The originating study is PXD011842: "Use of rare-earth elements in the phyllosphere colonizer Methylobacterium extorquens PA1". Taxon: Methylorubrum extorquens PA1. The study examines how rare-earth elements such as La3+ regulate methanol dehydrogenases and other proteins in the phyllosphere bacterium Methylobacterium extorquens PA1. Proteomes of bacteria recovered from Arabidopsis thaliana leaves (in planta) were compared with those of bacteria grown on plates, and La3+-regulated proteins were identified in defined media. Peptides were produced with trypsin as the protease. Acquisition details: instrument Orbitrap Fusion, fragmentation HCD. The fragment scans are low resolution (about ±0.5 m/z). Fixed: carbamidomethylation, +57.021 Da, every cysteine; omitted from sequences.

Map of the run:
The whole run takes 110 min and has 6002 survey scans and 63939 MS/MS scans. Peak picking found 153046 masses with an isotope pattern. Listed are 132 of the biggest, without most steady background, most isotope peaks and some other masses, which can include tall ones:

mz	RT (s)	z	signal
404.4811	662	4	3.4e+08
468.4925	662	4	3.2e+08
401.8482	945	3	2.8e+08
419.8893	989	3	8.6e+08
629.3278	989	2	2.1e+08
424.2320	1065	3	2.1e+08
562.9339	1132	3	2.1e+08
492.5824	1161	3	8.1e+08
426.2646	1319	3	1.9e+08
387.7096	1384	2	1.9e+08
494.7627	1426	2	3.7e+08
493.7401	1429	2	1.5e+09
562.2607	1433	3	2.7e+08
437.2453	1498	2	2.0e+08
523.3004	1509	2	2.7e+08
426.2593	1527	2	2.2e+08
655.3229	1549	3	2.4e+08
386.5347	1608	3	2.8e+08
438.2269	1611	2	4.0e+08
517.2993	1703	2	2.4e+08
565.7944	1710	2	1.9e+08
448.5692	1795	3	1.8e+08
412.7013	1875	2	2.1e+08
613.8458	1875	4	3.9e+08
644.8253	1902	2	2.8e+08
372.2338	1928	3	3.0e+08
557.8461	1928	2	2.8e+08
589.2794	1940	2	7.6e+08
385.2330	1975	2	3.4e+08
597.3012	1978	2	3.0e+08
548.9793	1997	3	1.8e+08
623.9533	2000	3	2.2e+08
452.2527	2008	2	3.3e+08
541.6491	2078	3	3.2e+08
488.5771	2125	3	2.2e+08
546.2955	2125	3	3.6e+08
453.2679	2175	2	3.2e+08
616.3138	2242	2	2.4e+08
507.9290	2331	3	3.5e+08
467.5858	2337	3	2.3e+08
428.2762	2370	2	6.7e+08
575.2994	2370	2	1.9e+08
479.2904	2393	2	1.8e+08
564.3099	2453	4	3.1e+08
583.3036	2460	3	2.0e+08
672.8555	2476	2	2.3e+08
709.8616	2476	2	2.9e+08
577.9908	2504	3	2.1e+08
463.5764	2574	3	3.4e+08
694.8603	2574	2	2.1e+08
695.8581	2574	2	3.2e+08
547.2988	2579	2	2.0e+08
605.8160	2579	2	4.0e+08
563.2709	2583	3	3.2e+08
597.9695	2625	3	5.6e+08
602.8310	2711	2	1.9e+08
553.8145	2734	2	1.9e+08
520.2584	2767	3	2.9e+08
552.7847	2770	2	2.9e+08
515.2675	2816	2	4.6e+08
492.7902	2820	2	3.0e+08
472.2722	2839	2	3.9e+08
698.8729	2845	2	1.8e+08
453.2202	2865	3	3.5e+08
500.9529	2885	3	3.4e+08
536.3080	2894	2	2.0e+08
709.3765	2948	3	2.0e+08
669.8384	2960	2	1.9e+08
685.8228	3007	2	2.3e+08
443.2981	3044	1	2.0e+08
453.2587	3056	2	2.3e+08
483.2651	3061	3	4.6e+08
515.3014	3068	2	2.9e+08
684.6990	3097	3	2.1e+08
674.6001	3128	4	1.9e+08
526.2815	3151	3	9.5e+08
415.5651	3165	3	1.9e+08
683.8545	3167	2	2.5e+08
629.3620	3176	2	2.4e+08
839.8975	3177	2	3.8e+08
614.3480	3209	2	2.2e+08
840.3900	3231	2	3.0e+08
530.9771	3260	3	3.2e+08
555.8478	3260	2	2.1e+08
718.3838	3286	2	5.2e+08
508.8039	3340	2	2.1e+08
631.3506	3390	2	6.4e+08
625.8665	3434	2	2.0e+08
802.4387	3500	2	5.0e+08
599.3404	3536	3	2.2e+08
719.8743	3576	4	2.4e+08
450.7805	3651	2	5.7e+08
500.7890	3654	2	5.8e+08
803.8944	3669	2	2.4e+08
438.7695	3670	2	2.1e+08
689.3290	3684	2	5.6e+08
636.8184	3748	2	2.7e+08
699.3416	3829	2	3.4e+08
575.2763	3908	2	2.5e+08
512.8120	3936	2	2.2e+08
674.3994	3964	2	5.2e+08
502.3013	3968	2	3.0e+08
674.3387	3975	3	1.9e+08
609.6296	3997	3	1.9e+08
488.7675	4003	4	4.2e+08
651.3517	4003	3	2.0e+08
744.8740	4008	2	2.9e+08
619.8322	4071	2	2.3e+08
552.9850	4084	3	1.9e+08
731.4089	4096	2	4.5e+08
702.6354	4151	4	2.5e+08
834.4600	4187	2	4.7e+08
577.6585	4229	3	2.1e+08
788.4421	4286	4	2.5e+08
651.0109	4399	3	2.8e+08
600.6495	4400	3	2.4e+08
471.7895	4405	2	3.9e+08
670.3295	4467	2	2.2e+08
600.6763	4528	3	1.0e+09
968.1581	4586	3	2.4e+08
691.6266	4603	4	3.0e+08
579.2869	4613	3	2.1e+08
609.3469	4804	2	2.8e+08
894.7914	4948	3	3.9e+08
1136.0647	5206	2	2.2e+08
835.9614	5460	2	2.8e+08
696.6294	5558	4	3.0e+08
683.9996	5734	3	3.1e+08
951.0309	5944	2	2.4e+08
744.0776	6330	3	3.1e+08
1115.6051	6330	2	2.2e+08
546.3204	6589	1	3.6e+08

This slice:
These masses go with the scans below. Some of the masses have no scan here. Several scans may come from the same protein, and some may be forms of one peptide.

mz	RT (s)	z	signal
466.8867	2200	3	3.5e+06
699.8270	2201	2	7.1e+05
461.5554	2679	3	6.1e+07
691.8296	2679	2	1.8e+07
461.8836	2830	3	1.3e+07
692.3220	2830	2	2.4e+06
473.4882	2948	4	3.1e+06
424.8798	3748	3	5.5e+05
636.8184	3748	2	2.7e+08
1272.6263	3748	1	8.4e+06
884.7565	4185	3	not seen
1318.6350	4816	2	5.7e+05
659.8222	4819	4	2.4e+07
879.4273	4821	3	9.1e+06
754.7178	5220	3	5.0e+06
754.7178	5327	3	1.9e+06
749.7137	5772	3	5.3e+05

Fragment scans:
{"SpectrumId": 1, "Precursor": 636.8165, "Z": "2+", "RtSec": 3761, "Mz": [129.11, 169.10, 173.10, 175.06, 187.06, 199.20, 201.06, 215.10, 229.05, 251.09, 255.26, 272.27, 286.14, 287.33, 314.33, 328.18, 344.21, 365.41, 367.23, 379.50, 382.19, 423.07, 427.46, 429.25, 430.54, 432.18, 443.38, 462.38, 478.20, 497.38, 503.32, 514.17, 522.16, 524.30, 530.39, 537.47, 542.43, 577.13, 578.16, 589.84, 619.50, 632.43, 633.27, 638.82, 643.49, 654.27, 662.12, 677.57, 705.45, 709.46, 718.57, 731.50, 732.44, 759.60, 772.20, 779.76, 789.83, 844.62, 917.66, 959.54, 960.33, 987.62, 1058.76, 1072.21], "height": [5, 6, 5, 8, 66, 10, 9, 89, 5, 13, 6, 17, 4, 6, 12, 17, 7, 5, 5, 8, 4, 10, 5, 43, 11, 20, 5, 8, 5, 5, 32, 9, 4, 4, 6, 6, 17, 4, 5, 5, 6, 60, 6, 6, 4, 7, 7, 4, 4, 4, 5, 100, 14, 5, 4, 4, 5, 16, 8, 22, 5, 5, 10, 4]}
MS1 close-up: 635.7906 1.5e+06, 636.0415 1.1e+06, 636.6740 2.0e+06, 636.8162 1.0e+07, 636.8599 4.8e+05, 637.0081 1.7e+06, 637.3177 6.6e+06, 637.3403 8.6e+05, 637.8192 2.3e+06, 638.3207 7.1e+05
Ion assignments: 731.50 = y_6, 215.10 = b_2, 187.06 = a_2, 632.43 = y_5, 429.25 = b_4, 503.32 = y_4, 959.54 = y_8, 432.18 = y_3, 272.27 = y_2, 542.43 = b_5, 844.62 = y_7, 732.44 = y_6+i, 314.33 = b_3, 423.07 = y_7^2, 1058.76 = y_9, 175.06 = y_1, 255.26 = y_2-17, 633.27 = y_5+i, 524.30 = b_5-18, 286.14 = a_3
ID: DVVDIVEACPR
Chance of being right: 0.99
Source protein: CoA ester lyase (mclA, P71503, Methylorubrum extorquens)

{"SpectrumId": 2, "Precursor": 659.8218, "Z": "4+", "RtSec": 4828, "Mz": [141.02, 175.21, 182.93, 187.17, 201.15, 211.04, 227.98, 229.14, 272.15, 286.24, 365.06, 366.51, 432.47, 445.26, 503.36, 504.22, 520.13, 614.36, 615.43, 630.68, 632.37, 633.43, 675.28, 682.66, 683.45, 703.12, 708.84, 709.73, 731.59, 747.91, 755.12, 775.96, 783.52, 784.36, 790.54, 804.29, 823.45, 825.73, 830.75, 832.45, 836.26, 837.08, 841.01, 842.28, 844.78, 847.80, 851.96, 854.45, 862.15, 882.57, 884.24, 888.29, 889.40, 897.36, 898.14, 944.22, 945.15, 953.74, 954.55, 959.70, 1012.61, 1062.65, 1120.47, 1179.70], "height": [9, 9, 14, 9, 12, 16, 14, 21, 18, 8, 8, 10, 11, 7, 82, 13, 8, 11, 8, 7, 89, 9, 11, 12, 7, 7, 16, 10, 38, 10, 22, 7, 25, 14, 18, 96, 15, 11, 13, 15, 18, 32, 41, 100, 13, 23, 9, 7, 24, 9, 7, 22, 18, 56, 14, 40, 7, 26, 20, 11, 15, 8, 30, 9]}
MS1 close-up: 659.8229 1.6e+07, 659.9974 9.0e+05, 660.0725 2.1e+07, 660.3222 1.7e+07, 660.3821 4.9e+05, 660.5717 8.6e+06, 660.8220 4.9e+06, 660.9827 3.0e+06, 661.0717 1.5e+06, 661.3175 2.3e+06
Relative to scan 1, the neutral mass is about 1363.64 Da heavier. Recurring here: scan 1's y_1, y_2, y_3, y_4, y_5, y_6 and y_8.
Ion assignments: 632.37 = y_5, 503.36 = y_4, 897.36 = b_15^2, 731.59 = y_6, 1120.47 = y_18^2, 953.74 = b_16^2, 862.15 = y_14^2, 272.15 = y_2, 504.22 = y_4+i, 432.47 = y_3, 675.28 = y_16^3, 959.70 = y_8, 614.36 = b_6, 366.51 = y_6^2, 633.43 = y_5+i, 175.21 = y_1, 1062.65 = y_17^2
ID: INGLDTHYMYRDVVDIVEACPR
Chance of being right: 0.99
Source protein: CoA ester lyase (mclA, P71503, Methylorubrum extorquens)

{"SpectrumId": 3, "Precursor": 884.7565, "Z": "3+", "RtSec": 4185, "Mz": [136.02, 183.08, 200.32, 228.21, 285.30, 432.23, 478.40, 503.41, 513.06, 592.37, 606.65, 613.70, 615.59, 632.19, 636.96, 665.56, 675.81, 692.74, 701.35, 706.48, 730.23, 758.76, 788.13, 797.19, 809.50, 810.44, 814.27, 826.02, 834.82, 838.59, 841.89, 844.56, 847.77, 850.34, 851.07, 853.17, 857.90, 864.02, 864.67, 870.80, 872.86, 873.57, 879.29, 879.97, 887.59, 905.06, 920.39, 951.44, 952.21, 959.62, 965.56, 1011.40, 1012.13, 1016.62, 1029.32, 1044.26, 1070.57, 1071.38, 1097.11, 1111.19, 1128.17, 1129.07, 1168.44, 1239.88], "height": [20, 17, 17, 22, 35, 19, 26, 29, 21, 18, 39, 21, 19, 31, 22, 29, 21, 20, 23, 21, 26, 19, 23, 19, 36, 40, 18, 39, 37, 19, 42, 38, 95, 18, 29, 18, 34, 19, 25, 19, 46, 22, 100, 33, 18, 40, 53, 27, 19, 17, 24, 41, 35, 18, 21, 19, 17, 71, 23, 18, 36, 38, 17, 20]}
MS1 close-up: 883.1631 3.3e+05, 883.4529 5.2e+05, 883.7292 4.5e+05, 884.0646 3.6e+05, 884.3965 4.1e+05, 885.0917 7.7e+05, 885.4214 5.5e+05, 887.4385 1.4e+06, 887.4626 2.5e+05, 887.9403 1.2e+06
Compared with scan 2, this peptide measures about 15.99 Da heavier. Shared peaks include that scan's y_3, y_4, y_5 and y_8. Shifted by that mass, divided by the ion's charge: scan 2's b_15^2 to 905.06, y_17^2 to 1070.57, y_18^2 to 1128.17.
Ion assignments: 847.77 = b_14^2, 1011.40 = b_17^2, 905.06 = b_15^2, 844.56 = y_7, 809.50 = y_20^3, 1128.17 = y_18^2, 285.30 = b_3, 632.19 = y_5, 503.41 = y_4, 951.44 = y_15^2, 636.96 = y_11^2, 228.21 = b_2, 136.02 = imm Y, 1239.88 = b_21^2, 838.59 = b_14-18^2, 432.23 = y_3, 1111.19 = b_19^2, 1070.57 = y_17^2, 959.62 = y_8, 200.32 = a_2
ID: INGLDTHYM(ox)YRDVVDIVEACPR
Chance of being right: 0.99
Source protein: CoA ester lyase (mclA, P71503, Methylorubrum extorquens)

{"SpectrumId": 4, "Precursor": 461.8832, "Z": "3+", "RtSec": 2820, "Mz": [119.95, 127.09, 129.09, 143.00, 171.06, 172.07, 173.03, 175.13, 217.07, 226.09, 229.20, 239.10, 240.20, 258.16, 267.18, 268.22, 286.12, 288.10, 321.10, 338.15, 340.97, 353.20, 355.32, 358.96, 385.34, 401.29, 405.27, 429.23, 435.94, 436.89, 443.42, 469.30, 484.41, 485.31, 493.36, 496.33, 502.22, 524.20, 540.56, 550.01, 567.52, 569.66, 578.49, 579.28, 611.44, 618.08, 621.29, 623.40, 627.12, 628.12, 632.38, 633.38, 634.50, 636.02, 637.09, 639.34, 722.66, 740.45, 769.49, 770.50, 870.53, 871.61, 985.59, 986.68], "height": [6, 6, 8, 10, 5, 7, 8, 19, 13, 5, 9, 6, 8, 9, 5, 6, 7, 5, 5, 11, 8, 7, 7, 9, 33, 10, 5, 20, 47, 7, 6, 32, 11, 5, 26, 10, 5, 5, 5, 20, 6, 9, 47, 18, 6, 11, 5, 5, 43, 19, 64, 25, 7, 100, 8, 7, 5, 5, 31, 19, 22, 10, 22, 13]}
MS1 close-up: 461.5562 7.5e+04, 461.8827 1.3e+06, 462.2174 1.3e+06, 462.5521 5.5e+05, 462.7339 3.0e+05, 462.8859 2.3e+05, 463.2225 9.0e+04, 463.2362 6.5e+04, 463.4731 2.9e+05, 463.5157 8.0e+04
Ion assignments: 636.02 = y_10^2, 632.38 = y_4, 435.94 = y_6^2, 578.49 = y_9^2, 385.34 = y_5^2, 469.30 = y_3, 769.49 = y_5, 493.36 = y_7^2, 633.38 = y_4+i, 870.53 = y_6, 985.59 = y_7, 550.01 = y_8^2, 175.13 = y_1, 770.50 = y_5+i, 986.68 = y_7+i, 338.15 = y_2, 484.41 = y_7-18^2, 871.61 = y_6+i, 496.33 = b_5-18, 229.20 = b_2, 286.12 = b_3, 268.22 = b_3-18
ID: IN(deam)GLDTHYMYR
Chance of being right: 0.99
Source protein: CoA ester lyase (mclA, P71503, Methylorubrum extorquens)

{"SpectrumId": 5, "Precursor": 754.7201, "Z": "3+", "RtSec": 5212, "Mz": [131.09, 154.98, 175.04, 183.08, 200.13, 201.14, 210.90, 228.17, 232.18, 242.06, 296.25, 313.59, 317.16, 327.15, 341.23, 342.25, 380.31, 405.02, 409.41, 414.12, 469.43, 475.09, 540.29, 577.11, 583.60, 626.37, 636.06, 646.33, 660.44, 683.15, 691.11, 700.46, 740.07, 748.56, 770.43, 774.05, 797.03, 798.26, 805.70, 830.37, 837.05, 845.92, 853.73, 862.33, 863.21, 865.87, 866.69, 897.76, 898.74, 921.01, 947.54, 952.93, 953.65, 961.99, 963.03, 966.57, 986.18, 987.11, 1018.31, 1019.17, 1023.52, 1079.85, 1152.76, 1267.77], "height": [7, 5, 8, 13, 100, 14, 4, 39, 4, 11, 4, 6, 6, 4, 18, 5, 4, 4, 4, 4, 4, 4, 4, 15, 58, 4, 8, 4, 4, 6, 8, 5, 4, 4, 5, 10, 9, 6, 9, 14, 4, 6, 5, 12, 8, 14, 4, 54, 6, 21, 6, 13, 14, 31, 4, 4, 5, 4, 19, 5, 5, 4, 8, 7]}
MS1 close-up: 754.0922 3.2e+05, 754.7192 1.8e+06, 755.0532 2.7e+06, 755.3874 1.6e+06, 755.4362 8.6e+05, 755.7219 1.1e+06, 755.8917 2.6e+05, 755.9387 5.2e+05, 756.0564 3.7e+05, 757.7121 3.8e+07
Ion assignments: 200.13 = a_2, 897.76 = y_15^2, 228.17 = b_2, 1018.31 = y_17^2, 341.23 = b_3, 577.11 = y_9^2, 952.93 = y_16-17^2 or y_16-18^2, 862.33 = y_14^2, 805.70 = y_13^2, 1152.76 = y_9, 175.04 = y_1, 691.11 = y_11^2, 1267.77 = y_10, 748.56 = y_12^2, 540.29 = b_5, 966.57 = y_8, 469.43 = b_4
ID: NIIQALNDLDWGNKTM(ox)MIR
Chance of being right: 0.60
Runners-up: NIIQALNDLDWGNKTMM(ox)IR (0.40)
Same sequence; the site is what is uncertain.
Source protein: CoA ester lyase (mclA, P71503, Methylorubrum extorquens)

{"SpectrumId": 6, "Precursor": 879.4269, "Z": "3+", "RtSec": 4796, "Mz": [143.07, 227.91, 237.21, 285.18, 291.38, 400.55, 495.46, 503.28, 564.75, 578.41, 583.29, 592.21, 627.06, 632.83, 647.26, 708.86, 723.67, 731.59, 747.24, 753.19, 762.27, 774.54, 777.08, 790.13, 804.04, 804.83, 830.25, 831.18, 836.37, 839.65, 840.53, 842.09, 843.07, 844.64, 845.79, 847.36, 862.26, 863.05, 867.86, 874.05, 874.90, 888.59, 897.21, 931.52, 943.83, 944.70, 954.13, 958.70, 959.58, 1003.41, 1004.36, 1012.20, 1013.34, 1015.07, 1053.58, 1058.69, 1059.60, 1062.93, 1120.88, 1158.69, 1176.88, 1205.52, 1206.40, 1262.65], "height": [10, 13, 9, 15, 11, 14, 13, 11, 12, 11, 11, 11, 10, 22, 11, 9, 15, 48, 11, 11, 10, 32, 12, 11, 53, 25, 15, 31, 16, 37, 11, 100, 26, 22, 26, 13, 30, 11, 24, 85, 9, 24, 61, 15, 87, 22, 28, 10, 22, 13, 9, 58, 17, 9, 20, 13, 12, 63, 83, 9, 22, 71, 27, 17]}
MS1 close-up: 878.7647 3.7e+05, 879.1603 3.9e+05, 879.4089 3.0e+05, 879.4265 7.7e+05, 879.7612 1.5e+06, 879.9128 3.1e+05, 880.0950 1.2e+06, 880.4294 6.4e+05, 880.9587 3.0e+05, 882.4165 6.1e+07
Same neutral mass as scan 2, at another charge. The peaks in common include scan 2's b_15^2, y_4, y_6, y_8, y_14^2 and y_17^2.
Ion assignments: 842.09 = y_21^3, 943.83 = y_15^2, 1205.52 = y_20^2, 1062.93 = y_17^2, 897.21 = b_15^2, 1012.20 = y_16^2, 804.04 = y_20^3, 731.59 = y_6, 839.65 = b_14^2, 862.26 = y_14^2, 844.64 = y_7, 959.58 = y_8, 1176.88 = y_19^2, 285.18 = b_3, 495.46 = b_5-18, 1058.69 = y_9, 1003.41 = b_17^2 or y_16-18^2, 503.28 = y_4, 790.13 = b_13^2
ID: INGLDTHYMYRDVVDIVEACPR
Chance of being right: 0.99
Source protein: CoA ester lyase (mclA, P71503, Methylorubrum extorquens)

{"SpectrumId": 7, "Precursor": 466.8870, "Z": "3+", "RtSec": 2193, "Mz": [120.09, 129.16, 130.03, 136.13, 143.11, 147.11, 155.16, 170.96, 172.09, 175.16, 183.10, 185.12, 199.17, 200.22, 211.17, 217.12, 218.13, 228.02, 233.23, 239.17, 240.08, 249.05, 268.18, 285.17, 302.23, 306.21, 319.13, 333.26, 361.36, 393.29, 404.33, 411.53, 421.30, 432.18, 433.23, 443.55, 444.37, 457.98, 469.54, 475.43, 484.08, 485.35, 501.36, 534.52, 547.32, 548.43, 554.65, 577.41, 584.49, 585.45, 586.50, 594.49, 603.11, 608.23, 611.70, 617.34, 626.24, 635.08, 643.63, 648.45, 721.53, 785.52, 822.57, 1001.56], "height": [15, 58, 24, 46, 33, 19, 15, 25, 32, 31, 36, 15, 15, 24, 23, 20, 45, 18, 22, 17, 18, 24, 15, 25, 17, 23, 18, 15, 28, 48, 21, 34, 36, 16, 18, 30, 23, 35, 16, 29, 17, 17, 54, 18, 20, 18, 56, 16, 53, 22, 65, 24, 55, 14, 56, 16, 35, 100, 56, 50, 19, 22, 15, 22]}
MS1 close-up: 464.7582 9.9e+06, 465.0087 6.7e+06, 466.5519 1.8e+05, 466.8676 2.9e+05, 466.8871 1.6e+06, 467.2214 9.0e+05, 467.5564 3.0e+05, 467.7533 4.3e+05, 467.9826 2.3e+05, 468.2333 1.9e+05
Against scan 3, the neutral mass is about 1253.61 Da lighter. Recurring here: that scan's b_2 and b_3. Moved by the same mass, divided by the ion's charge: that scan's y_18^2 to 501.36 (y_7^2 here).
Ion assignments: 586.50 = y_9^2, 643.63 = y_10^2, 501.36 = y_7^2, 648.45 = y_4, 393.29 = y_5^2, 136.13 = imm Y, 457.98 = b_8^2, 175.16 = y_1, 285.17 = b_3, 200.22 = a_2, 211.17 = b_2-17, 785.52 = y_5, 1001.56 = y_7, 228.02 = b_2, 485.35 = y_3, 268.18 = b_3-17
ID: INGLDTHYM(ox)YR
Chance of being right: 0.99
Source protein: CoA ester lyase (mclA, P71503, Methylorubrum extorquens)

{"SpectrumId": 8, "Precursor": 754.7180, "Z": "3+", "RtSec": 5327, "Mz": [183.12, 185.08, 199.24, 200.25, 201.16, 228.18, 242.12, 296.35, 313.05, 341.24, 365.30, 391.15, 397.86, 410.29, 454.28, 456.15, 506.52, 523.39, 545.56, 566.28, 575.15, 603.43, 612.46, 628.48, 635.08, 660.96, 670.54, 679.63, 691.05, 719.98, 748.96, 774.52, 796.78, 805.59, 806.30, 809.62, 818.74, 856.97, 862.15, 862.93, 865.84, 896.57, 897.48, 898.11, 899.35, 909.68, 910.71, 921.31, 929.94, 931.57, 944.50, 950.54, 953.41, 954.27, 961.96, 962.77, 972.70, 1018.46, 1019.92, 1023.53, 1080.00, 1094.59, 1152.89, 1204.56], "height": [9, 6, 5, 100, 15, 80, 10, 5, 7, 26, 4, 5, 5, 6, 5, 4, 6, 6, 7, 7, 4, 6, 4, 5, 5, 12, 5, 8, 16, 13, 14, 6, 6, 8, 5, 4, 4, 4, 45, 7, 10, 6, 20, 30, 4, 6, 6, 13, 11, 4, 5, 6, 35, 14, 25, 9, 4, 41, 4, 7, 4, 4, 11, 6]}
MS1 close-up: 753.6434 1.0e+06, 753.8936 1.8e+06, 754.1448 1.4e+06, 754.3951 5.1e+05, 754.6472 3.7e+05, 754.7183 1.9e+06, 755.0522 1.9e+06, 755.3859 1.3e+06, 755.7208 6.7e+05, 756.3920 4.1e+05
Ion assignments: 200.25 = a_2, 228.18 = b_2, 862.15 = y_14^2, 1018.46 = y_17^2, 341.24 = b_3, 961.96 = y_16^2, 897.48 = y_15^2, 691.05 = y_11^2, 805.59 = y_13^2, 566.28 = y_4, 909.68 = y_7, 523.39 = b_5-17
ID: NIIQALNDLDWGNKTM(ox)MIR
Chance of being right: 0.55
Runners-up: NIIQALNDLDWGNKTMM(ox)IR (0.45)
Same sequence; the site is what is uncertain.
Source protein: CoA ester lyase (mclA, P71503, Methylorubrum extorquens)

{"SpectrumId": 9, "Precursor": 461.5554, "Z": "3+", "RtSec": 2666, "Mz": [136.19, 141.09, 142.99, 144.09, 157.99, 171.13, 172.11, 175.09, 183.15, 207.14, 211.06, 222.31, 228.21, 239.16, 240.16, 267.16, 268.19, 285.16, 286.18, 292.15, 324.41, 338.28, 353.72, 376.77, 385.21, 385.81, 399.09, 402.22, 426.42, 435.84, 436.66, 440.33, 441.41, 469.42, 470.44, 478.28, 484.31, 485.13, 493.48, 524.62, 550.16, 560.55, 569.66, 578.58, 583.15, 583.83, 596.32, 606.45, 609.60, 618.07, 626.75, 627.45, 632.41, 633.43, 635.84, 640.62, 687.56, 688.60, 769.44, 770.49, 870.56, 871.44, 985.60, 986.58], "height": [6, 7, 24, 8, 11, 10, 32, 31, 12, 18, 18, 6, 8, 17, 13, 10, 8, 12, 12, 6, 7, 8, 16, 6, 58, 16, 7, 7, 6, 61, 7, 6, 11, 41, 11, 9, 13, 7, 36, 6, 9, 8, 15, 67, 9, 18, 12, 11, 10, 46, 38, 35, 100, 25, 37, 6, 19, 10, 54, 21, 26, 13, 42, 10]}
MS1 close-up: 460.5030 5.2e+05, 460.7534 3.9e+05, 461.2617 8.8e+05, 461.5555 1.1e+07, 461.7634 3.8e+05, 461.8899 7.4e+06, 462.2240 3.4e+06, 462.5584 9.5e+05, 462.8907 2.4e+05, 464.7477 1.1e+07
Relative to scan 4, this peptide measures about 0.98 Da lighter. Shared peaks include scan 4's y_5, y_5^2, y_6, y_6^2, y_7, y_7^2, y_8^2 and y_9^2.
Ion assignments: 632.41 = y_4, 578.58 = y_9^2, 435.84 = y_6^2, 385.21 = y_5^2, 769.44 = y_5, 985.60 = y_7, 469.42 = y_3, 493.48 = y_7^2, 175.09 = y_1, 870.56 = y_6, 633.43 = y_4+i, 770.49 = y_5+i, 871.44 = y_6+i, 470.44 = y_3+i, 986.58 = y_7+i, 550.16 = y_8^2, 228.21 = b_2, 338.28 = y_2, 136.19 = imm Y
ID: INGLDTHYMYR
Chance of being right: 0.99
Source protein: CoA ester lyase (mclA, P71503, Methylorubrum extorquens)

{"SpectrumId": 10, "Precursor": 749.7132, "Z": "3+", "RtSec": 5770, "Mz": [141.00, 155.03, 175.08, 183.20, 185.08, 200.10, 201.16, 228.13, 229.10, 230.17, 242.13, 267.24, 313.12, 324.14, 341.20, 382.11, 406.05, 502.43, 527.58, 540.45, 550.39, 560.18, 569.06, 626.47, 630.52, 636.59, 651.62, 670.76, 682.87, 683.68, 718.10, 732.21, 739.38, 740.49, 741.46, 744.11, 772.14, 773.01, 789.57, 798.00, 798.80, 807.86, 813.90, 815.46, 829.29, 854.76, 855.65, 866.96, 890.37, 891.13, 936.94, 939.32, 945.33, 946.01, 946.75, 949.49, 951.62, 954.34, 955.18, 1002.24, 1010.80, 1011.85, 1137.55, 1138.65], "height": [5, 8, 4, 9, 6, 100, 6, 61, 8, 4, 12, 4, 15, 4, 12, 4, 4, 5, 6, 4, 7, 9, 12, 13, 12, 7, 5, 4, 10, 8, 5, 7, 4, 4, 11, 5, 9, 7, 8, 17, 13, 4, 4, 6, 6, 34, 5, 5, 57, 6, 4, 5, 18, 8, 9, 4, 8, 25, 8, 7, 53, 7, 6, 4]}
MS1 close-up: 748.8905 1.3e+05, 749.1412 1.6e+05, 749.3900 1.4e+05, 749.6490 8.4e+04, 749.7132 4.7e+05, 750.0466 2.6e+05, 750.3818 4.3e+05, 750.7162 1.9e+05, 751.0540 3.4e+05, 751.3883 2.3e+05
Ion assignments: 200.10 = a_2, 228.13 = b_2, 890.37 = y_15^2, 1010.80 = y_17^2, 854.76 = y_14^2, 954.34 = y_16^2, 798.00 = y_13^2, 313.12 = a_3, 341.20 = b_3, 630.52 = y_16-18^3, 569.06 = y_9^2, 560.18 = y_9-18^2, 951.62 = y_8, 550.39 = y_4, 1137.55 = y_9, 175.08 = y_1, 324.14 = b_3-17, 540.45 = b_5, 1138.65 = y_9+i
ID: NIIQALNDLDWGN(deam)KTMMIR
Chance of being right: 0.85
Runners-up: NIIQALN(deam)DLDWGNKTMMIR (0.10)
Same sequence; the site is what is uncertain.
Source protein: CoA ester lyase (mclA, P71503, Methylorubrum extorquens)

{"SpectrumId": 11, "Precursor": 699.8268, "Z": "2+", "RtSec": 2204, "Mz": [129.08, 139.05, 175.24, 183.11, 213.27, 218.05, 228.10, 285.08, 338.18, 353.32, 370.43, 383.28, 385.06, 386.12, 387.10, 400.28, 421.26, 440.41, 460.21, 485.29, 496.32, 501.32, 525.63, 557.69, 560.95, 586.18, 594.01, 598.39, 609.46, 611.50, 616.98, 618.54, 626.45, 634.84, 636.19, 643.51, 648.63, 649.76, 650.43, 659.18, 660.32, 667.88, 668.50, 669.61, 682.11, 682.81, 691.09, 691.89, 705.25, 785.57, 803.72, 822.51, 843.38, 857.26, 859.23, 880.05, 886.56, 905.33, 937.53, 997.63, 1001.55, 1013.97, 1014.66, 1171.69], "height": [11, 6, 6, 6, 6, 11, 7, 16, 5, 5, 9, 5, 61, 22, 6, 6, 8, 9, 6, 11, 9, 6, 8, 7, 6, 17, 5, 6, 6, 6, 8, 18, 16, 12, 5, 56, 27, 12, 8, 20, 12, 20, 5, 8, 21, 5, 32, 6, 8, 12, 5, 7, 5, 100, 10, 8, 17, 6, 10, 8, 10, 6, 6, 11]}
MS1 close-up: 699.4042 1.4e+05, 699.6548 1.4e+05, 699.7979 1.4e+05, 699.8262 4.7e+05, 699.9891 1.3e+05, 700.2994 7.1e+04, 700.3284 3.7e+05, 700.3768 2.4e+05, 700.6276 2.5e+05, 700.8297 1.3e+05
Same neutral mass as scan 7, in a different charge state and at about the same time. Recurring here: that scan's b_3, y_1, y_3, y_4, y_5, y_7, y_7^2 and y_10^2.
Ion assignments: 643.51 = y_10^2, 691.09 = prec-18^2, 648.63 = y_4, 886.56 = y_6, 285.08 = b_3, 649.76 = y_4+i, 785.57 = y_5, 485.29 = y_3, 1171.69 = y_9, 1001.55 = y_7, 496.32 = b_5-17, 370.43 = a_4, 228.10 = b_2, 175.24 = y_1, 501.32 = y_7^2, 338.18 = y_2
ID: INGLDTHYM(ox)YR
Chance of being right: 0.99
Source protein: CoA ester lyase (mclA, P71503, Methylorubrum extorquens)

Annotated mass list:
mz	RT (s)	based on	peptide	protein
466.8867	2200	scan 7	INGLDTHYM(ox)YR	mclA
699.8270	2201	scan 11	INGLDTHYM(ox)YR	mclA
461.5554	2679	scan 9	INGLDTHYMYR	mclA
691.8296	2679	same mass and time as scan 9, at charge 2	INGLDTHYMYR	mclA
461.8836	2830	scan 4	IN(deam)GLDTHYMYR	mclA
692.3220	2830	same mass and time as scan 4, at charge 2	IN(deam)GLDTHYMYR	mclA
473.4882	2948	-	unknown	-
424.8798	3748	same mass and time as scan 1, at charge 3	DVVDIVEACPR	mclA
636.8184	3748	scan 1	DVVDIVEACPR	mclA
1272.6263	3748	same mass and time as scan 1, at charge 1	DVVDIVEACPR	mclA
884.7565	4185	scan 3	INGLDTHYM(ox)YRDVVDIVEACPR	mclA
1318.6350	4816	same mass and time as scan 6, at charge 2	INGLDTHYMYRDVVDIVEACPR	mclA
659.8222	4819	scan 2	INGLDTHYMYRDVVDIVEACPR	mclA
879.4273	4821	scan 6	INGLDTHYMYRDVVDIVEACPR	mclA
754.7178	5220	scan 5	NIIQALNDLDWGNKTM(ox)MIR (site uncertain)	mclA
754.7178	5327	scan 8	NIIQALNDLDWGNKTM(ox)MIR (site uncertain)	mclA
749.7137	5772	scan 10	NIIQALNDLDWGN(deam)KTMMIR (site uncertain)	mclA

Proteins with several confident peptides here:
- Scans 1, 2, 3, 4, 5, 6, 7, 8, 9, 10 and 11: 4 peptides of CoA ester lyase (mclA, P71503, Methylorubrum extorquens). These scans cover residues 58-98 of its 324 residues.